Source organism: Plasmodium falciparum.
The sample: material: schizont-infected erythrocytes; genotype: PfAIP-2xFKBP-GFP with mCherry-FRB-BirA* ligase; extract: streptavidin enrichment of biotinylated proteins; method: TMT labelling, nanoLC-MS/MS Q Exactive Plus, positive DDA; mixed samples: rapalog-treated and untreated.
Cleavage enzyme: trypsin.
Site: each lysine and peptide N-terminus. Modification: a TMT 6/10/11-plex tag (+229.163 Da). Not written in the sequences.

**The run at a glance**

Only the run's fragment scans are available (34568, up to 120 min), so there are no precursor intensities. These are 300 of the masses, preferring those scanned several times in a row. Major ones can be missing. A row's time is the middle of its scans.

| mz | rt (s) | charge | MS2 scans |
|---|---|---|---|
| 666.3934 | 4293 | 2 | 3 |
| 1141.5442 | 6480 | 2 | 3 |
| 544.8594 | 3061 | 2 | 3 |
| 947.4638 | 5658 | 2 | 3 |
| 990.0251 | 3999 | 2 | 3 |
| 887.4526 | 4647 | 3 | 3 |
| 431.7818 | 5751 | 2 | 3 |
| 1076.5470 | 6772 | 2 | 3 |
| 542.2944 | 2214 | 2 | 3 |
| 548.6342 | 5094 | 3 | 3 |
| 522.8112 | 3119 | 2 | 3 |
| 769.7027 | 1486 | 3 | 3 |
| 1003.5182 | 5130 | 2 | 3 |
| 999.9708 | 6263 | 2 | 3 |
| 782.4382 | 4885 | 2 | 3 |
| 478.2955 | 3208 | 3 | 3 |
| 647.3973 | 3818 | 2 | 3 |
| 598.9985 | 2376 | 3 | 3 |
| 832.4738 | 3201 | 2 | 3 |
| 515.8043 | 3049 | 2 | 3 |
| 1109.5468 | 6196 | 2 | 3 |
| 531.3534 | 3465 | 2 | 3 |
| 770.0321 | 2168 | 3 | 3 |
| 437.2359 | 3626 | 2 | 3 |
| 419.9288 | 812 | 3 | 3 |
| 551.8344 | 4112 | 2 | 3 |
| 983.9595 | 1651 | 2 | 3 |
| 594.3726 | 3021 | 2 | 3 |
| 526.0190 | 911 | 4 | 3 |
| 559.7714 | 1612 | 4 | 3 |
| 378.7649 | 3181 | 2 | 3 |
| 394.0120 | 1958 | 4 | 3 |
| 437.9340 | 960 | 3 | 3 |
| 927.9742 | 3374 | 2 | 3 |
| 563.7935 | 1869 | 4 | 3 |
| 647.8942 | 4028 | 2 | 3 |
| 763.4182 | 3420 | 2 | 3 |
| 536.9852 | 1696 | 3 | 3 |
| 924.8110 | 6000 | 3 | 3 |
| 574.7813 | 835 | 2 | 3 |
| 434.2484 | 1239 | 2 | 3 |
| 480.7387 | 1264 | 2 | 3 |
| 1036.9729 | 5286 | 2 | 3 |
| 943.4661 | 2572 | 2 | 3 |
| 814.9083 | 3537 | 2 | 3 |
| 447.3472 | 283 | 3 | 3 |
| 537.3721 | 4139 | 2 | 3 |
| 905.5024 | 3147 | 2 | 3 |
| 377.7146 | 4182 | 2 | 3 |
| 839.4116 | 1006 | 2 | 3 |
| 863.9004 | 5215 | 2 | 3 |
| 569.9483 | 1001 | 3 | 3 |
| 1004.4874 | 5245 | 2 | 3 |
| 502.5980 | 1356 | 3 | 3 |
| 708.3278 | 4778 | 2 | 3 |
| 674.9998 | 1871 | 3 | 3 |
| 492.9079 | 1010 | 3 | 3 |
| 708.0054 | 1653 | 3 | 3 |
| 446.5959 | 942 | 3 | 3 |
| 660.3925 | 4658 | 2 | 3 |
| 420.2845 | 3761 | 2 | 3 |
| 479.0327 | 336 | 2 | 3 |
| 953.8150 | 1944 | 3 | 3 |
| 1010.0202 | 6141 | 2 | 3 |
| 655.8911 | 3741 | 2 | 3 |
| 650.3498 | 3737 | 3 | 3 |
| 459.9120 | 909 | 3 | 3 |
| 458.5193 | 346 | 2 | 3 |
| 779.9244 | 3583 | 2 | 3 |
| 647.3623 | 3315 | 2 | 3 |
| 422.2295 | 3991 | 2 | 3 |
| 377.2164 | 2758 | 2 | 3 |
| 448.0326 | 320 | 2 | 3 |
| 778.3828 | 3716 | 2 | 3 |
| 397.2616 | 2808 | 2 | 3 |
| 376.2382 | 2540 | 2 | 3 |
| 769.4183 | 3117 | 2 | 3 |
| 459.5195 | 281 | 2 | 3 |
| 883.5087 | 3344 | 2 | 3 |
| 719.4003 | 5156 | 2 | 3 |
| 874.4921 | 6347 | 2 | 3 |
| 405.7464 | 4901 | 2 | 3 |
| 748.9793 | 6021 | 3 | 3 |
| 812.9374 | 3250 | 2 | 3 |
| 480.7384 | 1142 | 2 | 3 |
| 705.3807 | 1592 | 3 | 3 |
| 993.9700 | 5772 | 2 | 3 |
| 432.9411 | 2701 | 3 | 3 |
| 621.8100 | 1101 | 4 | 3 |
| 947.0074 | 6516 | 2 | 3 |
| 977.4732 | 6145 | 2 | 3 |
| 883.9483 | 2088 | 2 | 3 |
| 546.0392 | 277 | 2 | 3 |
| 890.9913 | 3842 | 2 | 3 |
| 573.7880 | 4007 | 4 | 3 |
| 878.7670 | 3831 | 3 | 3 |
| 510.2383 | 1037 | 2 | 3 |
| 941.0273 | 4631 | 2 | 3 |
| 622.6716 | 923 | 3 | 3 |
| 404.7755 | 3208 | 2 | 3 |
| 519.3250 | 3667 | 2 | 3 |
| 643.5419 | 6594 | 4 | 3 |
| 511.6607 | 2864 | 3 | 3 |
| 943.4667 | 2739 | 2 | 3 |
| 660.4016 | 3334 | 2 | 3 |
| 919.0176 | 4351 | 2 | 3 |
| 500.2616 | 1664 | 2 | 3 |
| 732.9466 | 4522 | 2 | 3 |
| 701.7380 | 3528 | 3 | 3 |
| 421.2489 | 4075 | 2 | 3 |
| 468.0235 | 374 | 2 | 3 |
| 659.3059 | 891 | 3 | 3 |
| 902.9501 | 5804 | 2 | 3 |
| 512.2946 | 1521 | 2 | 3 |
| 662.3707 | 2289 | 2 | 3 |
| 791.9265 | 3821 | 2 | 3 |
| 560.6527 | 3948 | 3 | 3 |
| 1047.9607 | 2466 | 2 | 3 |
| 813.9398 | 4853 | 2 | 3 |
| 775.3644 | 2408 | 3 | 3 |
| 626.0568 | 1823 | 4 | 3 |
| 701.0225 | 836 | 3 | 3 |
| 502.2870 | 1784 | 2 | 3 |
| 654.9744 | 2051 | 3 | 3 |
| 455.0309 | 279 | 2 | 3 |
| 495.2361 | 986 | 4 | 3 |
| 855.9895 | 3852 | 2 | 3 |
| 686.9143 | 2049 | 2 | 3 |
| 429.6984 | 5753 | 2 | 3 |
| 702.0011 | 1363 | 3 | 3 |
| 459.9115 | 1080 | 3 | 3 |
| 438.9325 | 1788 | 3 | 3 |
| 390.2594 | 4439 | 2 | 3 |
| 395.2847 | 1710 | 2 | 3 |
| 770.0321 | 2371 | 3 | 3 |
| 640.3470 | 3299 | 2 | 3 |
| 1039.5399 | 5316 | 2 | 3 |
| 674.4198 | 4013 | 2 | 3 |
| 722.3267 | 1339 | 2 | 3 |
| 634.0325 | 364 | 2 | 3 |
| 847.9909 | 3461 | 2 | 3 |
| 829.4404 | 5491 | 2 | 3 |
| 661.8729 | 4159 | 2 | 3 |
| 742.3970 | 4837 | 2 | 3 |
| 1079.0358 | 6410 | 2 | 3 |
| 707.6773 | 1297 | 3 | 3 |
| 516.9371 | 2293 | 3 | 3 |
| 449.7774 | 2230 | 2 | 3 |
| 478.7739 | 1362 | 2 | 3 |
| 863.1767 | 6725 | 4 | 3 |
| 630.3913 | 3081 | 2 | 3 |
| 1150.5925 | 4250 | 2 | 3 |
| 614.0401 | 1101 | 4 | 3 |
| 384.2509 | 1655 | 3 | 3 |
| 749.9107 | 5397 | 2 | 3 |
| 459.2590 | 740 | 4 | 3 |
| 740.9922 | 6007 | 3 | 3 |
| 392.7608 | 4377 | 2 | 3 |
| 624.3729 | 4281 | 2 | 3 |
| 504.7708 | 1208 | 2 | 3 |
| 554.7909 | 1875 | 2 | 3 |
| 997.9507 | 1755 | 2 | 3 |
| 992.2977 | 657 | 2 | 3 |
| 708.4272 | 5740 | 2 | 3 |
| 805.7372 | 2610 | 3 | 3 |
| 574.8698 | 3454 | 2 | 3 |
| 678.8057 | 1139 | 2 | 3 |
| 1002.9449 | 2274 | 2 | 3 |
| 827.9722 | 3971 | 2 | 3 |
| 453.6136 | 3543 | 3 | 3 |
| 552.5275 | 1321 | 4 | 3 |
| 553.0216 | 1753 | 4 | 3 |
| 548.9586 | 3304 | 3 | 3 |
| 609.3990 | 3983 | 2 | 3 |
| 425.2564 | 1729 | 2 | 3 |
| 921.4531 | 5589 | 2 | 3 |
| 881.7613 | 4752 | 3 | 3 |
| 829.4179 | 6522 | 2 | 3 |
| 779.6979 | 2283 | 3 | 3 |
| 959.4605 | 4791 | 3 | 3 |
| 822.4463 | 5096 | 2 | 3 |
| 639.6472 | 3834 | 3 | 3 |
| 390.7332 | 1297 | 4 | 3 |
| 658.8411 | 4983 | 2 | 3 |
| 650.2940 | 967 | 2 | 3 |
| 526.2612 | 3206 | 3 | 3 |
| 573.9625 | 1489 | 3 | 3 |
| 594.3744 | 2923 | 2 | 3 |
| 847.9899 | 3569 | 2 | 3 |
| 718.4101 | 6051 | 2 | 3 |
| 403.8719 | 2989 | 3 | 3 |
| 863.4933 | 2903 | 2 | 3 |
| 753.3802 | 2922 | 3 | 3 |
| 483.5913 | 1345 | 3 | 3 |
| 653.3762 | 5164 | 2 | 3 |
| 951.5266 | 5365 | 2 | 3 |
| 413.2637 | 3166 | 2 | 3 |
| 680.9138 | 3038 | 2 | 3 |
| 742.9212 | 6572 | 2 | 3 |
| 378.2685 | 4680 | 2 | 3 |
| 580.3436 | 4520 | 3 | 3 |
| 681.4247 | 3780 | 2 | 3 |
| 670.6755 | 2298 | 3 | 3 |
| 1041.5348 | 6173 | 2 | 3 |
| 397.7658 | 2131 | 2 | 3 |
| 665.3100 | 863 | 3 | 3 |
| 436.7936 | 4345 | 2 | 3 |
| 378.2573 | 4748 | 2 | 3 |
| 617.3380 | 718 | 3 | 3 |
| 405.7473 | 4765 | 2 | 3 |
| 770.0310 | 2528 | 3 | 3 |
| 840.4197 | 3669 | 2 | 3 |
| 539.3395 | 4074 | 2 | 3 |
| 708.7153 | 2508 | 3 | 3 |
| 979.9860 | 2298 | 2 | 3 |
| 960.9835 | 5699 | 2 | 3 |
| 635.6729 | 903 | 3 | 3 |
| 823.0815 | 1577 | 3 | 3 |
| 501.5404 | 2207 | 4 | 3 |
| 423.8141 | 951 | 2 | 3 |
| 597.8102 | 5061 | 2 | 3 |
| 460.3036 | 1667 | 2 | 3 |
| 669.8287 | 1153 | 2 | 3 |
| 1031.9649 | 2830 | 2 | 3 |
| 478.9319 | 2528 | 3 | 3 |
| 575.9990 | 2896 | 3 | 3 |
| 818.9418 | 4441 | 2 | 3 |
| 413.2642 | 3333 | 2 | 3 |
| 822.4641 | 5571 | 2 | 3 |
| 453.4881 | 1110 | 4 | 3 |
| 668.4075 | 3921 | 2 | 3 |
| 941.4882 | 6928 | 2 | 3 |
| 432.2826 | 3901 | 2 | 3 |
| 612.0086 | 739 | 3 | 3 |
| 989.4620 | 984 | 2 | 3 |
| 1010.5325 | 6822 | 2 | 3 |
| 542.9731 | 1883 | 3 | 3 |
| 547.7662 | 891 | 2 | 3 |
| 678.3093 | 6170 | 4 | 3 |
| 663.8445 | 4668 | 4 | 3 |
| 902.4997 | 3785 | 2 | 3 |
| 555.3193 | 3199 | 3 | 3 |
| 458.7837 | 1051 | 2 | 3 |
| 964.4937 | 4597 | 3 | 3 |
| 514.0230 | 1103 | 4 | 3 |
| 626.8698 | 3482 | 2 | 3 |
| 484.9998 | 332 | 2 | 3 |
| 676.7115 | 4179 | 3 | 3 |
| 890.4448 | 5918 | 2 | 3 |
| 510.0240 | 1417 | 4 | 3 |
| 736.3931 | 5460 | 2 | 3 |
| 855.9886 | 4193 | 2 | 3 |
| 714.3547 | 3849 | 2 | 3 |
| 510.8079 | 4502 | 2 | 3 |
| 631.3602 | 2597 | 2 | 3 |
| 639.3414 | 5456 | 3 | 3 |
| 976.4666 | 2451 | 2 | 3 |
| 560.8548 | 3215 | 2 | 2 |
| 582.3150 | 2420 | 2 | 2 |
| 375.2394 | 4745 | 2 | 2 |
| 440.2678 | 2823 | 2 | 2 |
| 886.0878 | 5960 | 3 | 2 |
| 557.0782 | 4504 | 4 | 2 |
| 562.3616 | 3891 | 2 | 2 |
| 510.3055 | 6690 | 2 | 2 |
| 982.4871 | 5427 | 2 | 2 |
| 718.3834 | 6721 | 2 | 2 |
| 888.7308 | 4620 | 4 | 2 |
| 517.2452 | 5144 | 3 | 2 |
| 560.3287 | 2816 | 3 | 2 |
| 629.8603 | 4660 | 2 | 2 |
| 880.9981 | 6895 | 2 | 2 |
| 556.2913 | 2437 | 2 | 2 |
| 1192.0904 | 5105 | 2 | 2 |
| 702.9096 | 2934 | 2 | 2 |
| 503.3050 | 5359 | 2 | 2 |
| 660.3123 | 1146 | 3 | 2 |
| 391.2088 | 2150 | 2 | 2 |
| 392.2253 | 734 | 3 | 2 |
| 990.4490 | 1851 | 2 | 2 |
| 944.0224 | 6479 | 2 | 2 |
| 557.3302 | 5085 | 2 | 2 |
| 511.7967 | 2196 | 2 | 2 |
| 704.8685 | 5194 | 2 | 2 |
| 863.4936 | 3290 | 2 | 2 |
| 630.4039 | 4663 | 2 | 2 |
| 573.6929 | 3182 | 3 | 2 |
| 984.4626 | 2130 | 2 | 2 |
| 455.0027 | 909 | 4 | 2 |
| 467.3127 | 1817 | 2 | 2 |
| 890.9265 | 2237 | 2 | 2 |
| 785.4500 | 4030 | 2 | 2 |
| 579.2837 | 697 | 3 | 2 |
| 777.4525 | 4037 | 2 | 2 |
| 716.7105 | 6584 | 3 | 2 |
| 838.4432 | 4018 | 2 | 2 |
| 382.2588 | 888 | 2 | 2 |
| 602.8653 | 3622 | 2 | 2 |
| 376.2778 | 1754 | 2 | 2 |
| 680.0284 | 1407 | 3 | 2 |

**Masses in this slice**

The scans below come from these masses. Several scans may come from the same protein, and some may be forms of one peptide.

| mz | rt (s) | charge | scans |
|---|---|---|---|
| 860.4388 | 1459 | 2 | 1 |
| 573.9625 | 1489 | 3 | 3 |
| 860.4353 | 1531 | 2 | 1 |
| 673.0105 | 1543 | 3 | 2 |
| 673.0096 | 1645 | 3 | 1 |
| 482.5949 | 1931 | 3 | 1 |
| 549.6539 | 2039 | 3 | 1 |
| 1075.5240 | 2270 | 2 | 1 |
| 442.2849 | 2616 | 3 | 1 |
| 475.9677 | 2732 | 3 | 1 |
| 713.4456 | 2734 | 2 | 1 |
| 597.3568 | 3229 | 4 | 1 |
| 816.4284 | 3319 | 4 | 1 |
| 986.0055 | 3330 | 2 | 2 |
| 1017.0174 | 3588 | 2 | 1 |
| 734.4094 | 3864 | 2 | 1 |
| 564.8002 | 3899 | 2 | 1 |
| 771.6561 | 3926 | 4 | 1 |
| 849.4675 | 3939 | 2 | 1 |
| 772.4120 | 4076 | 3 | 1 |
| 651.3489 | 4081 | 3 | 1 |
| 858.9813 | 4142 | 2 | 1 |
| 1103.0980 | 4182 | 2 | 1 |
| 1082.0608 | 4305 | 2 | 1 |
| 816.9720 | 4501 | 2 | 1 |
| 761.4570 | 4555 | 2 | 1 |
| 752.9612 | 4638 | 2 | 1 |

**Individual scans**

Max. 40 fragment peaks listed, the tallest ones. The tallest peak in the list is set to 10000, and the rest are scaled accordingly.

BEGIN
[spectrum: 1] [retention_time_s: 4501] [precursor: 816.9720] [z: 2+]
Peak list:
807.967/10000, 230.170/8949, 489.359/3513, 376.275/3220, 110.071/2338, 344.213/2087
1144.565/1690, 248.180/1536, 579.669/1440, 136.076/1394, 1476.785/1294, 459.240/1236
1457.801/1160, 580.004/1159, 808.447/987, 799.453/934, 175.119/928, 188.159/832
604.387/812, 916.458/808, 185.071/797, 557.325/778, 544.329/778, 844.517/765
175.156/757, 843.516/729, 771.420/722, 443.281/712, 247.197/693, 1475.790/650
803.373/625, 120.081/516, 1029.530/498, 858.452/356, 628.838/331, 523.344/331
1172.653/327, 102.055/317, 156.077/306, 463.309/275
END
Ion assignments: 102.055 [immonium E] | 230.170 [whole tag] | 344.213 [b1] | 376.275 [y1] | 459.240 [b2] | 489.359 [y2] | 604.387 [y3] | 803.373 [b5] | 808.447 [prec-NH3++] | 916.458 [b6] | 1144.565 [b8]
Possible peptides:
- NDNETLIDIK	0.90
Protein: SUMO-activating enzyme subunit (PF3D7_1237000, Q8I553)

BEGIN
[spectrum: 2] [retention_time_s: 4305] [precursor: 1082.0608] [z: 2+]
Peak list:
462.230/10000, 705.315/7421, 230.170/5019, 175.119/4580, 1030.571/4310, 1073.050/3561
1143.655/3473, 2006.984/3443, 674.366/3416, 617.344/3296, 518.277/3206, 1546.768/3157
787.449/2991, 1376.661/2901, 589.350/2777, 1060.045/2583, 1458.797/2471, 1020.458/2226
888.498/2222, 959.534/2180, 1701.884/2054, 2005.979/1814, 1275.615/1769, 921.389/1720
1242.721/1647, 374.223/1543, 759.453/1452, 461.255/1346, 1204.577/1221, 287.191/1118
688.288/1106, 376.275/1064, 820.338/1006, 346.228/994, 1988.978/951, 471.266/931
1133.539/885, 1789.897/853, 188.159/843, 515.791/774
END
Ion assignments: 175.119 [y1] | 230.170 [whole tag] | 287.191 [b1] | 346.228 [a2] | 374.223 [b2] | 461.255 [b3] | 462.230 [y4] | 518.277 [b4] | 589.350 [a5] | 617.344 [b5] | 674.366 [b6] | 688.288 [y6-NH3] | 705.315 [y6] | 759.453 [a7] | 787.449 [b7] | 820.338 [y7] | 888.498 [b8] | 921.389 [y8] | 959.534 [b9] | 1020.458 [y9] | 1030.571 [b10] | 1073.050 [prec-H2O++] | 1133.539 [y10] | 1143.655 [b11] | 1204.577 [y11] | 1242.721 [b12] | 1275.615 [y12] | 1376.661 [y13] | 1458.797 [b14] | 1546.768 [y15] | 1701.884 [b16] | 1789.897 [y18] | 1988.978 [b19]
Possible peptides:
- GSSGVGLTAAIVTDQDTGER	0.99
Protein: DNA replication licensing factor MCM3 (PF3D7_0527000, Q8I3J5)

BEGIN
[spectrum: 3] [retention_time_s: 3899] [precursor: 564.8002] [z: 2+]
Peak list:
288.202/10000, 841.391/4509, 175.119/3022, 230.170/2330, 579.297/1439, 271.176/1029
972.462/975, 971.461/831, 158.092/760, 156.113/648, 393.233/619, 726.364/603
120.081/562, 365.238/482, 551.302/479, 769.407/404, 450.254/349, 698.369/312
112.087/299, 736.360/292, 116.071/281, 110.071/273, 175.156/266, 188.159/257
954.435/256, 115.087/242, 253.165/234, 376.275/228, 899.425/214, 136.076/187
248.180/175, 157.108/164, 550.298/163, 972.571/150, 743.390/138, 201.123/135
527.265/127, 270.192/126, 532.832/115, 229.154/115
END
Ion assignments: 112.087 [immonium R-NH3] | 120.081 [immonium F] | 136.076 [immonium Y] | 157.108 [y1-H2O] | 158.092 [y1-NH3] | 175.119 [y1] | 230.170 [whole tag] | 270.192 [y2-H2O] | 271.176 [y2-NH3] | 288.202 [y2] | 365.238 [a1] | 393.233 [b1] | 450.254 [b2] | 550.298 [y4] | 551.302 [a3] | 579.297 [b3] | 698.369 [a4] | 726.364 [b4] | 736.360 [y6] | 841.391 [b5]
Possible peptides:
- YGEFDLR	0.98
Protein: Sodium/hydrogen exchanger (nhe-1, D9IWJ2)

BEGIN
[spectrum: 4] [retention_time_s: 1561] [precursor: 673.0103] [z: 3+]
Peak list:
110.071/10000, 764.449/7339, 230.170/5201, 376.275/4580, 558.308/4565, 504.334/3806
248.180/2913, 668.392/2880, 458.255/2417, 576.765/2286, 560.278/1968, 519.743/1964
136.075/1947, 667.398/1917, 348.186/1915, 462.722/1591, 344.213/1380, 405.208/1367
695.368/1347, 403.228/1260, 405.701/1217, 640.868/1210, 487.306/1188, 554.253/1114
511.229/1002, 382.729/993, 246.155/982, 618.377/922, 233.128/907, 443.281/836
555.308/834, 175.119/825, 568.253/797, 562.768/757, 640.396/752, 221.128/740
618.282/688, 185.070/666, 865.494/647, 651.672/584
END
Ion assignments: 110.071 [immonium H] | 136.075 [immonium Y] | 230.170 [whole tag] | 344.213 [b1] | 348.186 [b4++] | 376.275 [y1] | 382.729 [y4++] | 405.208 [b5++] | 443.281 [b2] | 462.722 [b6++] | 487.306 [y2-NH3] | 504.334 [y2] | 511.229 [b7-NH3++] | 519.743 [b7++] | 558.308 [b3] | 568.253 [b8-NH3++] | 576.765 [b8++] | 618.282 [b9-H2O++] | 667.398 [y3] | 695.368 [b4] | 764.449 [y4] | 865.494 [y5]
Possible peptides:
- NVDHNN[Deamidated]NNTPYQK	0.55
- NVDHN[Deamidated]NNNTPYQK	0.40
Protein: RNA-binding protein, putative (PF3D7_1110400, Q8IIQ7)

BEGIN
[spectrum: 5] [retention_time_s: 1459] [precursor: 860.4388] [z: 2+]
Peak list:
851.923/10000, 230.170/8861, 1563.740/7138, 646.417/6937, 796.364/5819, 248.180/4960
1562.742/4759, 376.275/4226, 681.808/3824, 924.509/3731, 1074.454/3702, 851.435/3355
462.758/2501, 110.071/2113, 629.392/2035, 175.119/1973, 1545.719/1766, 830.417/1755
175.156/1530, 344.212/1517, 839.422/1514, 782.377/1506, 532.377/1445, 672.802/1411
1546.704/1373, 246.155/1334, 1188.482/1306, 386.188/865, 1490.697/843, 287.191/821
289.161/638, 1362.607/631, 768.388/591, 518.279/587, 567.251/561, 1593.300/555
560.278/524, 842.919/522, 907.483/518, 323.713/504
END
Ion assignments: 230.170 [whole tag] | 287.191 [b1] | 344.212 [b2] | 376.275 [y1] | 462.758 [y5++] | 518.279 [b4] | 532.377 [y2] | 629.392 [y3-NH3] | 646.417 [y3] | 672.802 [b10++] | 796.364 [b6] | 851.435 [prec-H2O++] | 851.923 [prec-NH3++] | 907.483 [y5-NH3] | 924.509 [y5] | 1074.454 [b8]
Possible peptides:
- GGSSYDYN[Deamidated]NRK	0.99
Protein: RNA-binding protein, putative (PF3D7_1110400, Q8IIQ7)

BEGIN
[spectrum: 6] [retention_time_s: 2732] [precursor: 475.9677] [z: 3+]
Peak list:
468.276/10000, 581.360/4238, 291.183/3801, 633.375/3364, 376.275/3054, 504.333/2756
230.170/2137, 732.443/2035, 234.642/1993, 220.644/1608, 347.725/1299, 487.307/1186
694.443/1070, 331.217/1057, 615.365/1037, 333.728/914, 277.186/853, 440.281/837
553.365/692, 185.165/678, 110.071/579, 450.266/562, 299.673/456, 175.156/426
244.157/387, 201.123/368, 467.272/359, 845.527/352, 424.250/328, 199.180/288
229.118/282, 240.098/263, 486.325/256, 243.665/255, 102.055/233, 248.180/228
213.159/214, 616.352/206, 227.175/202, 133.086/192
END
Ion assignments: 102.055 [immonium E] | 110.071 [immonium H] | 185.165 [internal-LV-CO] | 199.180 [internal-LL-CO] | 201.123 [internal-VE-CO] | 213.159 [internal-LV] | 227.175 [internal-LL] | 229.118 [internal-VE] | 230.170 [whole tag] | 234.642 [b2++] | 244.157 [y2-NH3++] | 291.183 [b3++] | 331.217 [b1] | 347.725 [b4++] | 376.275 [y1] | 440.281 [a2] | 450.266 [b2-H2O] | 468.276 [b2] | 486.325 [y2-H2O] | 487.307 [y2-NH3] | 504.333 [y2] | 553.365 [a3] | 581.360 [b3] | 615.365 [y3-H2O] | 616.352 [y3-NH3] | 633.375 [y3] | 694.443 [b4] | 732.443 [y4] | 845.527 [y5]
Possible peptides:
- THLLVEQK	0.99
Protein: RNA-binding protein, putative (PF3D7_1110400, Q8IIQ7)

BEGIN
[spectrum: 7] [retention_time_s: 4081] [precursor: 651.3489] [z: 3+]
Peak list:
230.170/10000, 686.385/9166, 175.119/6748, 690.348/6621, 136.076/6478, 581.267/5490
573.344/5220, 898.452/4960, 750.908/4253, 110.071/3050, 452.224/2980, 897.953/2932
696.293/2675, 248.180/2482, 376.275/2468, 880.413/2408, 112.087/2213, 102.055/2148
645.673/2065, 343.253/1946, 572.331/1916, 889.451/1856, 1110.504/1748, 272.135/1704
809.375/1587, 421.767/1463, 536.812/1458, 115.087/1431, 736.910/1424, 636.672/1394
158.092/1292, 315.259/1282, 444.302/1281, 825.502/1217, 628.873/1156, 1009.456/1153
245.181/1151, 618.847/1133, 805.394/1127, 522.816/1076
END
Ion assignments: 102.055 [immonium E] | 112.087 [immonium R-NH3] | 136.076 [immonium Y] | 158.092 [y1-NH3] | 175.119 [y1] | 230.170 [whole tag] | 272.135 [y2-NH3] | 315.259 [a1] | 343.253 [b1] | 421.767 [b5++] | 444.302 [b2] | 452.224 [y3] | 536.812 [b7++] | 572.331 [b8++] | 573.344 [b3] | 581.267 [y4] | 628.873 [b9++] | 645.673 [prec-NH3+++] | 686.385 [b10++] | 690.348 [y11++] | 696.293 [y5] | 750.908 [b11++] | 805.394 [y13++] | 809.375 [y6] | 825.502 [b5-NH3] | 880.413 [y7] | 1009.456 [y8] | 1110.504 [y9]
Possible peptides:
- ITELRTEAIDEYNR	0.99
Protein: DNA replication licensing factor MCM3 (PF3D7_0527000, Q8I3J5)

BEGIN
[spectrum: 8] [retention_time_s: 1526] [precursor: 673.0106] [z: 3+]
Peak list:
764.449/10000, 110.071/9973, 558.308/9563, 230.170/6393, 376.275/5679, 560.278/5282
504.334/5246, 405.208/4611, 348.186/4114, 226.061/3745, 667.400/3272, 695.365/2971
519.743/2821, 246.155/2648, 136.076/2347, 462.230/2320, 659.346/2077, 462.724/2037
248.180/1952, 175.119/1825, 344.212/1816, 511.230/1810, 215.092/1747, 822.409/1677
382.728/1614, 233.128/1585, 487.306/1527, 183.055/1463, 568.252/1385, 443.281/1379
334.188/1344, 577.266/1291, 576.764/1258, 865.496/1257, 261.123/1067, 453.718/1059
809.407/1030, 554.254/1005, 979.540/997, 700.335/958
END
Ion assignments: 110.071 [immonium H] | 136.076 [immonium Y] | 230.170 [whole tag] | 233.128 [internal-PY-CO] | 261.123 [internal-PY] | 344.212 [b1] | 348.186 [b4++] | 376.275 [y1] | 382.728 [y4++] | 405.208 [b5++] | 443.281 [b2] | 453.718 [b6-NH3++] | 462.230 [b6++] | 487.306 [y2-NH3] | 504.334 [y2] | 511.230 [b7-NH3++] | 519.743 [b7++] | 558.308 [b3] | 568.252 [b8-NH3++] | 576.764 [b8++] | 577.266 [b8++ iso1] | 667.400 [y3] | 695.365 [b4] | 764.449 [y4] | 809.407 [b5] | 865.496 [y5] | 979.540 [y6]
Possible peptides:
- NVDHNNN[Deamidated]NTPYQK	0.60
- NVDHNN[Deamidated]NNTPYQK	0.35
Protein: RNA-binding protein, putative (PF3D7_1110400, Q8IIQ7)

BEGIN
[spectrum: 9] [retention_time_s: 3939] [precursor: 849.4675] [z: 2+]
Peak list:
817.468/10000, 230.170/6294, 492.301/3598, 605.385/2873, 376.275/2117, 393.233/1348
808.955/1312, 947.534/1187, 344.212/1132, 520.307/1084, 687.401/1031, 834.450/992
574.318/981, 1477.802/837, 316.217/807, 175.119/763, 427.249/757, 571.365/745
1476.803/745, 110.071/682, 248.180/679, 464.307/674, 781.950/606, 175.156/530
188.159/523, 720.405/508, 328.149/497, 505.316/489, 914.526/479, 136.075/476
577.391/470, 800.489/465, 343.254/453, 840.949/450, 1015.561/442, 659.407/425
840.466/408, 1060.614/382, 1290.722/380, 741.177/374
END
Ion assignments: 230.170 [whole tag] | 316.217 [a1] | 344.212 [b1] | 376.275 [y1] | 427.249 [b2-CH4SO] | 505.316 [y2] | 574.318 [b3-CH4SO] | 687.401 [b4-CH4SO] | 720.405 [y4] | 800.489 [b5-CH4SO] | 817.468 [prec-CH4SO++] | 834.450 [y5] | 840.466 [prec-H2O++] | 840.949 [prec-NH3++] | 914.526 [b6-CH4SO] | 947.534 [y6] | 1060.614 [y7] | 1290.722 [y9-CH4SO]
Possible peptides:
- NM[Oxidation]FILNNTEK	0.99
Protein: Alpha/beta hydrolase, putative (PF3D7_0403800, Q8I1Z1)

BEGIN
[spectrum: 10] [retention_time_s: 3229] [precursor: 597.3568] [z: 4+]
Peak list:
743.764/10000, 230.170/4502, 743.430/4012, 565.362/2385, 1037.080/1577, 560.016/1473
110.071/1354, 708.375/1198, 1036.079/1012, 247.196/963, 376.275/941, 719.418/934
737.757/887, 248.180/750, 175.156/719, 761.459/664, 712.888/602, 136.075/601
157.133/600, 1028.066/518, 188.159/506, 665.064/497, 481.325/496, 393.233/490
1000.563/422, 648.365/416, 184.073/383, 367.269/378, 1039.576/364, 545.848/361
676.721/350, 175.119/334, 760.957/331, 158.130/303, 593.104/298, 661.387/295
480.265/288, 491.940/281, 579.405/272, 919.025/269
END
Ion assignments: 136.075 [immonium Y] | 230.170 [whole tag] | 367.269 [y2++] | 376.275 [y1] | 393.233 [b1] | 480.265 [b2] | 481.325 [y4++] | 545.848 [y5++] | 560.016 [y8+++] | 648.365 [b7++] | 665.064 [y11+++] | 708.375 [b4] | 712.888 [b8++]
Possible peptides:
- YSIDKTEEVEKK selected as M+1	0.99
Protein: E3 ubiquitin-protein ligase CHIP (PF3D7_0707700, Q8IC12)

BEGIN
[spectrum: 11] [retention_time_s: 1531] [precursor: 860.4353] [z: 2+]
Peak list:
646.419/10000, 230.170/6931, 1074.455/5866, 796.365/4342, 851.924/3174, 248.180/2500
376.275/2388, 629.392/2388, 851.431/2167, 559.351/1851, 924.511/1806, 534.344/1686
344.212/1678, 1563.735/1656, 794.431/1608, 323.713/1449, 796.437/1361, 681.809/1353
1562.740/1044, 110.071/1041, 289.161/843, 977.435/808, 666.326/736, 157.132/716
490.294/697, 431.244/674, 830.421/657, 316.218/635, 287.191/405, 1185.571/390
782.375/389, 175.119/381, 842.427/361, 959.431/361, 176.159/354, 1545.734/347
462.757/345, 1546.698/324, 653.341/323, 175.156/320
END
Same precursor as scan 5. Shared peaks include that scan's b1, b2, b6, b8, y1, y3, y5 and y5++.
Ion assignments: 230.170 [whole tag] | 287.191 [b1] | 316.218 [a2] | 344.212 [b2] | 376.275 [y1] | 431.244 [b3] | 462.757 [y5++] | 629.392 [y3-NH3] | 646.419 [y3] | 796.365 [b6] | 851.431 [prec-H2O++] | 851.924 [prec-NH3++] | 924.511 [y5] | 959.431 [b7] | 1074.455 [b8] | 1185.571 [y7-NH3]
Possible peptides:
- GGSSYDYN[Deamidated]NRK	0.99
Protein: RNA-binding protein, putative (PF3D7_1110400, Q8IIQ7)

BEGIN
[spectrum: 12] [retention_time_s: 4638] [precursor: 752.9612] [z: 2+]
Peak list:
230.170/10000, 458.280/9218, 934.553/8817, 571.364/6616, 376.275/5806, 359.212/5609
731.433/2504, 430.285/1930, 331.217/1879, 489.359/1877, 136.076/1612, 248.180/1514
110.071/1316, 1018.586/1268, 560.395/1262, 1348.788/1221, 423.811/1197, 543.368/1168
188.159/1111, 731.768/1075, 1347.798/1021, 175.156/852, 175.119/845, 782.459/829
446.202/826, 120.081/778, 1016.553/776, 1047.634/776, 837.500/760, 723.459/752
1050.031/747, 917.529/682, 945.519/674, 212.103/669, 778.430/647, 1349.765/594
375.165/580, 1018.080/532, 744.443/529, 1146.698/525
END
Ion assignments: 136.076 [immonium Y] | 212.103 [internal-PN] | 230.170 [whole tag] | 331.217 [a1] | 359.212 [b1] | 375.165 [internal-PNY] | 376.275 [y1] | 430.285 [a2] | 446.202 [internal-PNYA] | 458.280 [b2] | 489.359 [y2] | 543.368 [a3] | 560.395 [y3] | 571.364 [b3] | 723.459 [y4] | 744.443 [prec-NH3++] | 782.459 [b5] | 837.500 [y5] | 917.529 [y6-NH3] | 934.553 [y6] | 945.519 [b6] | 1016.553 [b7] | 1047.634 [y7] | 1146.698 [y8]
Possible peptides:
- EVIPNYAIK	0.99
Protein: E3 ubiquitin-protein ligase CHIP (PF3D7_0707700, Q8IC12)

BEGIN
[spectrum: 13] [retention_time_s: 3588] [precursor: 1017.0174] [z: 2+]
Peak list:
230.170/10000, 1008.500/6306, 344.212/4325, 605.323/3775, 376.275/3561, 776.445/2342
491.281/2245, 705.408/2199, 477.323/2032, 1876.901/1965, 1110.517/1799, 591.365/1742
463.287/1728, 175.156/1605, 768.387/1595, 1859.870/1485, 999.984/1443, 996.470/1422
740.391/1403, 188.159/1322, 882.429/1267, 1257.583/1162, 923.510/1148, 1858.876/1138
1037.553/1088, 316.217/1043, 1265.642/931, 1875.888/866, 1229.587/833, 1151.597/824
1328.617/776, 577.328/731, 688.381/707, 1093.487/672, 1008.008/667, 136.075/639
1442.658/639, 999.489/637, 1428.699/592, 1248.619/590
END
Ion assignments: 136.075 [immonium Y] | 230.170 [whole tag] | 316.217 [a1] | 344.212 [b1] | 376.275 [y1] | 463.287 [a2] | 477.323 [y2] | 491.281 [b2] | 577.328 [a3] | 591.365 [y3] | 605.323 [b3] | 688.381 [y4-NH3] | 705.408 [y4] | 740.391 [a4] | 768.387 [b4] | 776.445 [y5] | 882.429 [b5] | 923.510 [y6] | 996.470 [b6] | 1008.008 [prec-H2O++] | 1008.500 [prec-NH3++] | 1037.553 [y7] | 1093.487 [b7-NH3] | 1110.517 [b7] | 1151.597 [y8] | 1229.587 [a8] | 1248.619 [y9-NH3] | 1257.583 [b8] | 1265.642 [y9] | 1328.617 [b9] | 1428.699 [y10] | 1442.658 [b10]
Possible peptides:
- NFNYNNNFANNTK	0.99
Protein: RNA-binding protein, putative (PF3D7_1110400, Q8IIQ7)

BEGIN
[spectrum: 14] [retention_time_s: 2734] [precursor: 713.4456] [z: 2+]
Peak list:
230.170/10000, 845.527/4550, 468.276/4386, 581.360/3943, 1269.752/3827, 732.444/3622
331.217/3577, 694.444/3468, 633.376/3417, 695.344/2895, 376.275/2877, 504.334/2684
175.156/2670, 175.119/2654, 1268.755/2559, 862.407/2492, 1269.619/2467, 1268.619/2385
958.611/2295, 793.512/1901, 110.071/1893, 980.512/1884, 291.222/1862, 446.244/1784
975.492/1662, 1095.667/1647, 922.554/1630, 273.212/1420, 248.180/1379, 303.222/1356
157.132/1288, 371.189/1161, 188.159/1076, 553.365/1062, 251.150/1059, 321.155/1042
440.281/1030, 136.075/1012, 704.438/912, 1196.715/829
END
Same neutral mass as scan 6, at another charge and at about the same time. The peaks in common include scan 6's b2, b3, b4, y1, y2, y3, y4 and y5.
Ion assignments: 110.071 [immonium H] | 230.170 [whole tag] | 251.150 [internal-HL] | 303.222 [a1] | 331.217 [b1] | 376.275 [y1] | 440.281 [a2] | 468.276 [b2] | 504.334 [y2] | 553.365 [a3] | 581.360 [b3] | 633.376 [y3] | 694.444 [b4] | 704.438 [prec-H2O++] | 732.444 [y4] | 793.512 [b5] | 845.527 [y5] | 922.554 [b6] | 958.611 [y6] | 1095.667 [y7]
Possible peptides:
- THLLVEQK	0.99
Protein: RNA-binding protein, putative (PF3D7_1110400, Q8IIQ7)

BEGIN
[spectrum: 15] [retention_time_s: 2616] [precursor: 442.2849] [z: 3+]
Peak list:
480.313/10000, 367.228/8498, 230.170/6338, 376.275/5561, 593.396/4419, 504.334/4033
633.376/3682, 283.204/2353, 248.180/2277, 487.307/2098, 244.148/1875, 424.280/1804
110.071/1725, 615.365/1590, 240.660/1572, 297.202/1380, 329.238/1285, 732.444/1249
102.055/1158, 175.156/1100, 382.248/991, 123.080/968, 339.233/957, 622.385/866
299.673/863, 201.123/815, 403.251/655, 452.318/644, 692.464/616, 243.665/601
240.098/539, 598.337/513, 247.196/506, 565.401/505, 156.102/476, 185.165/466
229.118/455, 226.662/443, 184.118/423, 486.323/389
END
Compared with scan 14, this peptide measures about 101.04 Da lighter. Recurring here: scan 14's y1, y2, y3 and y4. Moved by the same mass: that scan's b2 to 367.228 (b1 here), b3 to 480.313 (b2 here), b4 to 593.396 (b3 here), b5 to 692.464 (b4 here).
Ion assignments: 102.055 [immonium E] | 110.071 [immonium H] | 184.118 [b1++] | 201.123 [internal-VE-CO] | 229.118 [internal-VE] | 230.170 [whole tag] | 240.660 [b2++] | 297.202 [b3++] | 339.233 [a1] | 367.228 [b1] | 376.275 [y1] | 452.318 [a2] | 480.313 [b2] | 486.323 [y2-H2O] | 487.307 [y2-NH3] | 504.334 [y2] | 565.401 [a3] | 593.396 [b3] | 615.365 [y3-H2O] | 633.376 [y3] | 692.464 [b4] | 732.444 [y4]
Possible peptides:
- HLLVEQK	0.99
Protein: RNA-binding protein, putative (PF3D7_1110400, Q8IIQ7)

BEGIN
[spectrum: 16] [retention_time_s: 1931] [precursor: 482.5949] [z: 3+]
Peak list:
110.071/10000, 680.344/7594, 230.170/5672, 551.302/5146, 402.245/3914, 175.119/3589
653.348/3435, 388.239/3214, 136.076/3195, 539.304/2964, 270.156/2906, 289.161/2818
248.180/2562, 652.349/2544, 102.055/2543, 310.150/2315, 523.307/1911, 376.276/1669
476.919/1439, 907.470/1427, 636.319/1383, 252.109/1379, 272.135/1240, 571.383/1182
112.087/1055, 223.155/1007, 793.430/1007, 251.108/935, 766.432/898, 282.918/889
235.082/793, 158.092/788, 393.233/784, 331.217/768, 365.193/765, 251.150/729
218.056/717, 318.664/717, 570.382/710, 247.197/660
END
Ion assignments: 102.055 [immonium E] | 110.071 [immonium H] | 112.087 [immonium R-NH3] | 136.076 [immonium Y] | 158.092 [y1-NH3] | 175.119 [y1] | 223.155 [internal-HI-CO] | 230.170 [whole tag] | 251.150 [internal-HI] | 252.109 [internal-NH] | 270.156 [y4++] | 272.135 [y2-NH3] | 289.161 [y2] | 318.664 [y5-NH3++] | 331.217 [b1] | 365.193 [internal-INH] | 388.239 [b2] | 402.245 [y3] | 476.919 [prec-NH3+++] | 523.307 [a3] | 539.304 [y4] | 551.302 [b3] | 636.319 [y5-NH3] | 652.349 [a4] | 653.348 [y5] | 680.344 [b4] | 766.432 [y6] | 793.430 [b5] | 907.470 [b6]
Possible peptides:
- TGYEINHINR	0.99
Protein: Uncharacterized protein (PF3D7_1351200, A0A5K1K9F9)

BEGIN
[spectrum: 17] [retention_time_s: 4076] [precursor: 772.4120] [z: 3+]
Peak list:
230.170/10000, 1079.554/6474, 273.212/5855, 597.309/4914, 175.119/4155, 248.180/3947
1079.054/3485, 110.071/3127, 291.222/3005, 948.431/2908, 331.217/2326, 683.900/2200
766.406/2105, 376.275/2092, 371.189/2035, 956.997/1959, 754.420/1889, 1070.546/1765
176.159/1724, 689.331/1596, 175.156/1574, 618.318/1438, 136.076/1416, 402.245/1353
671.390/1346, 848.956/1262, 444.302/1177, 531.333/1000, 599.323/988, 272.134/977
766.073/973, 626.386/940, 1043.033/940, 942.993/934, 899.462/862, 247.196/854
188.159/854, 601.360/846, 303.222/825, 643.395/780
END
Ion assignments: 136.076 [immonium Y] | 175.119 [y1] | 230.170 [whole tag] | 272.134 [y2-NH3] | 303.222 [a1] | 331.217 [b1] | 402.245 [y3] | 444.302 [b2] | 531.333 [b3] | 618.318 [y5] | 626.386 [b7++] | 683.900 [b8++] | 766.073 [prec-H2O+++] | 766.406 [prec-NH3+++] | 848.956 [b11++] | 948.431 [y8] | 956.997 [b13++]
Possible peptides:
- TLSSYLKDSNESEINR selected as M+1	0.99
Protein: E3 ubiquitin-protein ligase CHIP (PF3D7_0707700, Q8IC12)

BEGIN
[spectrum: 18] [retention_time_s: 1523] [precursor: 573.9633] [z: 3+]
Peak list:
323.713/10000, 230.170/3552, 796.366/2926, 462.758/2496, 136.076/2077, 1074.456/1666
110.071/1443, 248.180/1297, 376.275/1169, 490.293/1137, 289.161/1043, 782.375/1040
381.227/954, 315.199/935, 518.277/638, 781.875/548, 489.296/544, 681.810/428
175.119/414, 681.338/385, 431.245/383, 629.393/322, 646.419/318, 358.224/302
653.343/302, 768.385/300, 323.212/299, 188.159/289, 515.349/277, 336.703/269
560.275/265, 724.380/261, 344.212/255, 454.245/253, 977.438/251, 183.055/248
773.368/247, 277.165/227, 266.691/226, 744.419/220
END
Same neutral mass as scan 5, in a different charge state. The peaks in common include that scan's b2, b4, b6, b8, y1, y3 and y5++.
Ion assignments: 136.076 [immonium Y] | 230.170 [whole tag] | 266.691 [y2++] | 315.199 [y3-NH3++] | 323.713 [y3++] | 344.212 [b2] | 376.275 [y1] | 381.227 [y4++] | 431.245 [b3] | 454.245 [y5-NH3++] | 462.758 [y5++] | 515.349 [y2-NH3] | 518.277 [b4] | 629.393 [y3-NH3] | 646.419 [y3] | 653.343 [a5] | 681.338 [b5] | 744.419 [y4-NH3] | 796.366 [b6] | 1074.456 [b8]
Possible peptides:
- GGSSYDYN[Deamidated]NRK	0.99
Protein: RNA-binding protein, putative (PF3D7_1110400, Q8IIQ7)

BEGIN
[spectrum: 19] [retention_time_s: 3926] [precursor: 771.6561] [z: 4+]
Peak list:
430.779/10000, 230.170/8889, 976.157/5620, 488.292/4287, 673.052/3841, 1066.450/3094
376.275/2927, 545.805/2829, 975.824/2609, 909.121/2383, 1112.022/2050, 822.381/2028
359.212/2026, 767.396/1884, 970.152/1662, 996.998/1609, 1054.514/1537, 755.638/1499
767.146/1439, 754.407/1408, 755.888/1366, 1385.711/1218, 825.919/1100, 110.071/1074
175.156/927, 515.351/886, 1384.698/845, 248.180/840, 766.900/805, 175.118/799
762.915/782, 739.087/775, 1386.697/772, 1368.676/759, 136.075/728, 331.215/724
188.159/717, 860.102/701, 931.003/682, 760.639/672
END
Ion assignments: 230.170 [whole tag] | 331.215 [a1] | 359.212 [b1] | 376.275 [y1] | 430.779 [y5++] | 488.292 [y6++] | 515.351 [y2-NH3] | 545.805 [y7++] | 673.052 [y13+++] | 754.407 [y15+++] | 766.900 [prec-H2O++++] | 767.146 [prec-NH3++++] | 767.396 [prec-NH3++++ iso1] | 822.381 [b5] | 825.919 [b10++] | 996.998 [b13++] | 1054.514 [b14++] | 1066.450 [b7] | 1112.022 [b15++]
Possible peptides:
- EFSNDEDINKLNDDDTNLRK selected as M+1	0.90
Protein: ATP-dependent Clp protease regulatory subunit ClpC (PF3D7_1406600, Q8IM28)

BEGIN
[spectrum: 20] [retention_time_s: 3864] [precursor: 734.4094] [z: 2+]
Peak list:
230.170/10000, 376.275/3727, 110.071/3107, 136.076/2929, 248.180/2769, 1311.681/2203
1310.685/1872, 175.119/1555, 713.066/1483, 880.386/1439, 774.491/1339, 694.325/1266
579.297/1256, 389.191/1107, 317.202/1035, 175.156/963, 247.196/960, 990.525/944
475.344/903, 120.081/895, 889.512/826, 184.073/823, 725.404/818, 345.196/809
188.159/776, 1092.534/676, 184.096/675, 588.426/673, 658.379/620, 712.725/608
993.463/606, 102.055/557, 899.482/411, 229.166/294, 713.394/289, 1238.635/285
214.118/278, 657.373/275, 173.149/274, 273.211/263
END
Ion assignments: 102.055 [immonium E] | 120.081 [immonium F] | 230.170 [whole tag] | 317.202 [b1] | 376.275 [y1] | 475.344 [y2] | 579.297 [b3] | 588.426 [y3] | 694.325 [b4] | 725.404 [prec-H2O++] | 774.491 [y5] | 880.386 [b6] | 889.512 [y6] | 993.463 [b7] | 1092.534 [b8]
Possible peptides:
- SFDDGEIVK	0.99
Protein: DnaJ protein, putative (PF3D7_1473200, Q8IKA6)

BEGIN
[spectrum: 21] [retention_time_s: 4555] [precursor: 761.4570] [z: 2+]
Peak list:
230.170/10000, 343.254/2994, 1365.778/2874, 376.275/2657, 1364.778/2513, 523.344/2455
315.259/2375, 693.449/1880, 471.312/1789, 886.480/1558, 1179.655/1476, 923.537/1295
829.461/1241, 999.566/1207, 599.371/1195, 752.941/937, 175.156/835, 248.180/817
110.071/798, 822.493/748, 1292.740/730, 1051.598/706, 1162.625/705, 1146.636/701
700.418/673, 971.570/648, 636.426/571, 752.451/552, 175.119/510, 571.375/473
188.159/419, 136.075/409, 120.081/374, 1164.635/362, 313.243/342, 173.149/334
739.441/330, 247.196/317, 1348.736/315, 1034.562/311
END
Ion assignments: 120.081 [immonium F] | 230.170 [whole tag] | 315.259 [a1] | 343.254 [b1] | 376.275 [y1] | 471.312 [b2] | 523.344 [y2] | 571.375 [a3] | 599.371 [b3] | 636.426 [y3] | 693.449 [y4] | 700.418 [b4] | 752.451 [prec-H2O++] | 752.941 [prec-NH3++] | 822.493 [y5] | 829.461 [b5] | 886.480 [b6] | 923.537 [y6] | 971.570 [a7] | 999.566 [b7] | 1034.562 [y7-NH3] | 1051.598 [y7] | 1146.636 [b8] | 1162.625 [y8-NH3] | 1179.655 [y8]
Possible peptides:
- IQQTEGIFK	0.99
Protein: E3 ubiquitin-protein ligase CHIP (PF3D7_0707700, Q8IC12)

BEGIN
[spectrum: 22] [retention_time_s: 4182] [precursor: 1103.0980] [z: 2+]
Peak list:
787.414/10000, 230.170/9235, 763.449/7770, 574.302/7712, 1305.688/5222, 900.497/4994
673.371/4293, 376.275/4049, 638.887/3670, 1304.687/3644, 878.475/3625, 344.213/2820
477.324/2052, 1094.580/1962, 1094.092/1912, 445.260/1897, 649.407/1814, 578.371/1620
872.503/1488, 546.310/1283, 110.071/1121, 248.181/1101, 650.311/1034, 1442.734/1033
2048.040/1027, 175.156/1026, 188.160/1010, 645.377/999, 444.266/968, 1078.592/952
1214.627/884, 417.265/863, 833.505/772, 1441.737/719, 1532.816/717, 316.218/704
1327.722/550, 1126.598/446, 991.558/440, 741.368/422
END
Ion assignments: 230.170 [whole tag] | 316.218 [a1] | 344.213 [b1] | 376.275 [y1] | 417.265 [a2] | 445.260 [b2] | 477.324 [y2] | 546.310 [a3] | 574.302 [b3] | 578.371 [y3] | 645.377 [a4] | 649.407 [y4] | 673.371 [b4] | 763.449 [y5] | 787.414 [b5] | 872.503 [a6] | 878.475 [y6] | 900.497 [b6] | 991.558 [y7] | 1078.592 [y8] | 1126.598 [b8] | 1304.687 [y10] | 1305.688 [y10 iso1] | 1441.737 [b11] | 1442.734 [b11 iso1]
Possible peptides:
- NTEVNLPESLN[Deamidated]NATTK selected as M+1	0.90
Protein: Uncharacterized protein (PF3D7_0210900, O96191)

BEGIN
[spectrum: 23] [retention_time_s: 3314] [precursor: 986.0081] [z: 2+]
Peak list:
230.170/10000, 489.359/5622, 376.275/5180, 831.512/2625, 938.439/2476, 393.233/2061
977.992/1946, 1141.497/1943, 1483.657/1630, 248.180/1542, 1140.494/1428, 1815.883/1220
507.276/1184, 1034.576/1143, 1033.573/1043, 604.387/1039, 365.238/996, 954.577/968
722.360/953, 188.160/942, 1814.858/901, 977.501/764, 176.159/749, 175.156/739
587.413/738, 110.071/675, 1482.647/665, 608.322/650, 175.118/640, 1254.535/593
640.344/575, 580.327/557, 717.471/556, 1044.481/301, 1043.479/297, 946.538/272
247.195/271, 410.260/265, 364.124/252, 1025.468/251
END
Ion assignments: 230.170 [whole tag] | 365.238 [a1] | 376.275 [y1] | 393.233 [b1] | 489.359 [y2] | 507.276 [b2] | 580.327 [a3] | 604.387 [y3] | 608.322 [b3] | 717.471 [y4] | 722.360 [b4] | 831.512 [y5] | 938.439 [b6] | 946.538 [y6] | 977.501 [prec-NH3++] | 1025.468 [b7] | 1033.573 [y7] | 1034.576 [y7 iso1] | 1140.494 [b8] | 1141.497 [b8 iso1] | 1254.535 [b9] | 1482.647 [b11]
Possible peptides:
- YNTNTDSN[Deamidated]NIDIK	0.99
Protein: Monocarboxylate transporter, putative (PF3D7_0926400, C0H564)

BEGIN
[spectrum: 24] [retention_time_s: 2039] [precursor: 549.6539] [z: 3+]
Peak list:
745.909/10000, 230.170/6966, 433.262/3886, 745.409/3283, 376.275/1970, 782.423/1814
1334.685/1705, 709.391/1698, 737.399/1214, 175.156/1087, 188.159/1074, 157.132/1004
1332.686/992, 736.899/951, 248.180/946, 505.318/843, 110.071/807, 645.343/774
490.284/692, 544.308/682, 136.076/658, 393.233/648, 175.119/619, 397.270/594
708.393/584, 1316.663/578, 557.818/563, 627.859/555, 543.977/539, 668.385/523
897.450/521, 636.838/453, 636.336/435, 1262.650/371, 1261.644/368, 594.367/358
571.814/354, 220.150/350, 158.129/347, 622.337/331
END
Ion assignments: 136.076 [immonium Y] | 230.170 [whole tag] | 376.275 [y1] | 393.233 [b1] | 433.262 [b3++] | 490.284 [b4++] | 505.318 [y2] | 543.977 [prec-NH3+++] | 544.308 [prec-NH3+++ iso1] | 571.814 [b5++] | 627.859 [y6++] | 636.336 [b6++] | 636.838 [b6++ iso1] | 668.385 [y3] | 782.423 [y4] | 897.450 [y5]
Possible peptides:
- YKDNYEK	0.98
Protein: RNA-binding protein, putative (PF3D7_1110400, Q8IIQ7)

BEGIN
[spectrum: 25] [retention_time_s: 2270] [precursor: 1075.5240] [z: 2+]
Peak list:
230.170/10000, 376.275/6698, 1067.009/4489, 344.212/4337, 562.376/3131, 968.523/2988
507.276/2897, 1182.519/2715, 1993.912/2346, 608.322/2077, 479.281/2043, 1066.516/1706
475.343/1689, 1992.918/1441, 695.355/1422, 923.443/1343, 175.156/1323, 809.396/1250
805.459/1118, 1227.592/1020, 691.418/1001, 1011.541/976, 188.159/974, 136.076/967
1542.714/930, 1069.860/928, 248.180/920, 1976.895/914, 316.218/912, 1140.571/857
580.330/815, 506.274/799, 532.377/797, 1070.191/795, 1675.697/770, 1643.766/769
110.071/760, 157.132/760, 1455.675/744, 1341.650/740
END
Ion assignments: 136.076 [immonium Y] | 230.170 [whole tag] | 316.218 [a1] | 344.212 [b1] | 376.275 [y1] | 475.343 [y2] | 479.281 [a2] | 507.276 [b2] | 562.376 [y3] | 580.330 [a3] | 608.322 [b3] | 691.418 [y4] | 695.355 [b4] | 805.459 [y5] | 809.396 [b5] | 923.443 [b6] | 968.523 [y6] | 1066.516 [prec-H2O++] | 1067.009 [prec-NH3++] | 1140.571 [y8] | 1182.519 [b9] | 1227.592 [y9] | 1341.650 [y10] | 1455.675 [y11] | 1542.714 [y12] | 1643.766 [y13] | 1675.697 [b13]
Possible peptides:
- NYTSNNSGDYNESVK	0.99
Protein: E3 ubiquitin-protein ligase CHIP (PF3D7_0707700, Q8IC12)

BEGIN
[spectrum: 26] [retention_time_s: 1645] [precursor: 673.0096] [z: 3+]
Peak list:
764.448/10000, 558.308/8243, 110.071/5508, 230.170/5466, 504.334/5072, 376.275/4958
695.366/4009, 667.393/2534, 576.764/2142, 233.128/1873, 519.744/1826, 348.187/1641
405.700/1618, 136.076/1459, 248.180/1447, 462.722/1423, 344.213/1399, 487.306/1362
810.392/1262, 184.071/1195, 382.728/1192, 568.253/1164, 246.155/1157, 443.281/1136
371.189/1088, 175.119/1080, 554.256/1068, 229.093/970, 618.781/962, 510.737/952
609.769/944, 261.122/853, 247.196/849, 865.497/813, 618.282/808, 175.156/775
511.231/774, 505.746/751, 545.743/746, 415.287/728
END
Ion assignments: 110.071 [immonium H] | 136.076 [immonium Y] | 229.093 [internal-NN] | 230.170 [whole tag] | 233.128 [internal-PY-CO] | 261.122 [internal-PY] | 344.213 [b1] | 348.187 [b4++] | 376.275 [y1] | 382.728 [y4++] | 405.700 [b5++] | 415.287 [a2] | 443.281 [b2] | 462.722 [b6++] | 487.306 [y2-NH3] | 504.334 [y2] | 510.737 [b7-H2O++] | 511.231 [b7-NH3++] | 519.744 [b7++] | 558.308 [b3] | 568.253 [b8-NH3++] | 576.764 [b8++] | 618.282 [b9-H2O++] | 618.781 [b9-NH3++] | 667.393 [y3] | 695.366 [b4] | 764.448 [y4] | 810.392 [b5] | 865.497 [y5]
Possible peptides:
- NVDHN[Deamidated]NNNTPYQK	0.99
Protein: RNA-binding protein, putative (PF3D7_1110400, Q8IIQ7)

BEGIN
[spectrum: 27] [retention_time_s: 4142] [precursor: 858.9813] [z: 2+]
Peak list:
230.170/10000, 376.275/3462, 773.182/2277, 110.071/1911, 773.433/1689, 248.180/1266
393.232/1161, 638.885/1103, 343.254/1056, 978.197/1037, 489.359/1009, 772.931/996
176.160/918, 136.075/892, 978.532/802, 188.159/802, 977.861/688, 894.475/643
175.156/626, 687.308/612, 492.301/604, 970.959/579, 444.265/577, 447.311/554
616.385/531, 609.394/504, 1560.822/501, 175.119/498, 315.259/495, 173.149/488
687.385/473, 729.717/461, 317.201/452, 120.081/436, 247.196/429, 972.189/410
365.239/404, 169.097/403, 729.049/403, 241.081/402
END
Ion assignments: 136.075 [immonium Y] | 230.170 [whole tag] | 365.239 [a1] | 376.275 [y1] | 393.232 [b1] | 447.311 [y2] | 492.301 [b2] | 894.475 [b6]
Possible peptides:
- YVTSVDVNYAK	0.99
Protein: DNA replication licensing factor MCM3 (PF3D7_0527000, Q8I3J5)

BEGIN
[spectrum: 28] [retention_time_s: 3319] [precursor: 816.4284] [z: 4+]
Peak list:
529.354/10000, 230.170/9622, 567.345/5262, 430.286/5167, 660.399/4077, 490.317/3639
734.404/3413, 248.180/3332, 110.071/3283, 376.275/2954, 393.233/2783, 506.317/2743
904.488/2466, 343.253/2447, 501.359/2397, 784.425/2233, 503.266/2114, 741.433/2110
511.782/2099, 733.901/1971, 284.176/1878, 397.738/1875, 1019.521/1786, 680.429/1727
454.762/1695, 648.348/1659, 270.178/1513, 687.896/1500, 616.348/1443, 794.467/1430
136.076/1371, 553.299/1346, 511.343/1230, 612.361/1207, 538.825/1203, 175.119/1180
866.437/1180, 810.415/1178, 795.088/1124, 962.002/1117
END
Ion assignments: 110.071 [immonium H] | 230.170 [whole tag] | 284.176 [b3++] | 343.253 [b1] | 376.275 [y1] | 397.738 [b5++] | 430.286 [b2] | 454.762 [b6++] | 490.317 [y2] | 503.266 [b7-NH3++] | 511.782 [b7++] | 538.825 [y5++] | 553.299 [b8-H2O++] | 567.345 [b3] | 612.361 [y6++] | 680.429 [b4] | 733.901 [y8++] | 734.404 [internal-FNKD] | 794.467 [b5] | 904.488 [y11++] | 962.002 [y12++]
Possible peptides:
- LSHLNNNTTNN[Deamidated]NNINEFNKDNK selected as M+2	0.65
- LSHLNNNTTNNN[Deamidated]NINEFNKDNK selected as M+2	0.10
- LSHLNNNTTNNNN[Deamidated]INEFNKDNK selected as M+2	0.05
- anything else	0.20
Protein: RNA-binding protein, putative (PF3D7_1110400, Q8IIQ7), if the peptide is right

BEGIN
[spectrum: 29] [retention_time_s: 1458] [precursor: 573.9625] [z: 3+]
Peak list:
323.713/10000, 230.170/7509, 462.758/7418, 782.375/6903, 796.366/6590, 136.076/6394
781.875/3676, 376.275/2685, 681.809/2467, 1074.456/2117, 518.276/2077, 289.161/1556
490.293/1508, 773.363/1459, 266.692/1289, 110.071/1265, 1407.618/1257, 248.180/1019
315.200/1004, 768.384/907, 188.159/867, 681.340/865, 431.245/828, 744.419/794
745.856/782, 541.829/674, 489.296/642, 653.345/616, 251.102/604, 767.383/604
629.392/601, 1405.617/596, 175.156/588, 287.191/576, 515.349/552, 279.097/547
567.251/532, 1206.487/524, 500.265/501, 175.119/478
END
Same precursor as scan 18. Shared peaks include scan 18's b4, b5, b6, b8, y1, y2++, y3++ and y5++.
Ion assignments: 136.076 [immonium Y] | 230.170 [whole tag] | 251.102 [internal-SY] | 266.692 [y2++] | 279.097 [internal-YD] | 287.191 [b1] | 315.200 [y3-NH3++] | 323.713 [y3++] | 376.275 [y1] | 431.245 [b3] | 462.758 [y5++] | 500.265 [b4-H2O] | 515.349 [y2-NH3] | 518.276 [b4] | 629.392 [y3-NH3] | 653.345 [a5] | 681.340 [b5] | 744.419 [y4-NH3] | 796.366 [b6] | 1074.456 [b8]
Possible peptides:
- GGSSYDYN[Deamidated]NRK	0.98
Protein: RNA-binding protein, putative (PF3D7_1110400, Q8IIQ7)

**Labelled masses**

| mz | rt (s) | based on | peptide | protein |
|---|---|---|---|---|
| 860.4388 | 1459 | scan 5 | GGSSYDYN[Deamidated]NRK | RNA-binding protein, putative (Q8IIQ7) |
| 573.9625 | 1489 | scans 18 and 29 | GGSSYDYN[Deamidated]NRK | RNA-binding protein, putative (Q8IIQ7) |
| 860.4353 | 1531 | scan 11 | GGSSYDYN[Deamidated]NRK | RNA-binding protein, putative (Q8IIQ7) |
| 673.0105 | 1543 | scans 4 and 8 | NVDHNNN[Deamidated]NTPYQK (site uncertain) | RNA-binding protein, putative (Q8IIQ7) |
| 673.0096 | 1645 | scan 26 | NVDHN[Deamidated]NNNTPYQK | RNA-binding protein, putative (Q8IIQ7) |
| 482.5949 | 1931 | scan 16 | TGYEINHINR | Uncharacterized protein (A0A5K1K9F9) |
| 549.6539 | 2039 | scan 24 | YKDNYEK | RNA-binding protein, putative (Q8IIQ7) |
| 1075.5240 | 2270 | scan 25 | NYTSNNSGDYNESVK | E3 ubiquitin-protein ligase CHIP (Q8IC12) |
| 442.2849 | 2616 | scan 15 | HLLVEQK | RNA-binding protein, putative (Q8IIQ7) |
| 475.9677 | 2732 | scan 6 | THLLVEQK | RNA-binding protein, putative (Q8IIQ7) |
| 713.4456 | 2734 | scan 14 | THLLVEQK | RNA-binding protein, putative (Q8IIQ7) |
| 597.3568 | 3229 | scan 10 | YSIDKTEEVEKK selected as M+1 | E3 ubiquitin-protein ligase CHIP (Q8IC12) |
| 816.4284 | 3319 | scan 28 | LSHLNNNTTNN[Deamidated]NNINEFNKDNK selected as M+2 (uncertain) | RNA-binding protein, putative (Q8IIQ7), if the peptide is right |
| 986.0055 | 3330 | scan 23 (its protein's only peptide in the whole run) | YNTNTDSN[Deamidated]NIDIK | Monocarboxylate transporter, putative (C0H564) (rests on one peptide) |
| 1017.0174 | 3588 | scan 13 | NFNYNNNFANNTK | RNA-binding protein, putative (Q8IIQ7) |
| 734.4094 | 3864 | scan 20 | SFDDGEIVK | DnaJ protein, putative (Q8IKA6) |
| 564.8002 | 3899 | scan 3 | YGEFDLR | nhe-1 |
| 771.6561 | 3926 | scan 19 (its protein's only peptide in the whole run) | EFSNDEDINKLNDDDTNLRK selected as M+1 | ATP-dependent Clp protease regulatory subunit ClpC (Q8IM28) (rests on one peptide) |
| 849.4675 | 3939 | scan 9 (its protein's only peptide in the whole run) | NM[Oxidation]FILNNTEK | Alpha/beta hydrolase, putative (Q8I1Z1) (rests on one peptide) |
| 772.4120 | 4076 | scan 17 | TLSSYLKDSNESEINR selected as M+1 | E3 ubiquitin-protein ligase CHIP (Q8IC12) |
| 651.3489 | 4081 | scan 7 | ITELRTEAIDEYNR | DNA replication licensing factor MCM3 (Q8I3J5) |
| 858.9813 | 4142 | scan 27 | YVTSVDVNYAK | DNA replication licensing factor MCM3 (Q8I3J5) |
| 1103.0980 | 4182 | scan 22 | NTEVNLPESLN[Deamidated]NATTK selected as M+1 | Uncharacterized protein (O96191) |
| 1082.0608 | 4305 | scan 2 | GSSGVGLTAAIVTDQDTGER | DNA replication licensing factor MCM3 (Q8I3J5) |
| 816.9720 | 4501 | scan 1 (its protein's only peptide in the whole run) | NDNETLIDIK | SUMO-activating enzyme subunit (Q8I553) (rests on one peptide) |
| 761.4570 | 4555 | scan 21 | IQQTEGIFK | E3 ubiquitin-protein ligase CHIP (Q8IC12) |
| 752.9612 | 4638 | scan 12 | EVIPNYAIK | E3 ubiquitin-protein ligase CHIP (Q8IC12) |

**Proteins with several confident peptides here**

- Scans 2, 7 and 27: 3 peptides of DNA replication licensing factor MCM3 (PF3D7_0527000, Q8I3J5). These scans cover residues 101-114, 468-487 and 768-778 of its 962 residues.
- Scans 4, 5, 6, 8, 11, 13, 14, 15, 18, 24, 26 and 29: 6 peptides of RNA-binding protein, putative (PF3D7_1110400, Q8IIQ7). These scans cover residues 563-575, 752-764, 1070-1077, 1281-1291 and 1351-1357 of its 1483 residues. Scan 28 may belong here too.
- Scans 10, 12, 17, 21 and 25: 5 peptides of E3 ubiquitin-protein ligase CHIP (PF3D7_0707700, Q8IC12). These scans cover residues 616-630, 675-686, 801-816, 866-874 and 937-945 of its 961 residues.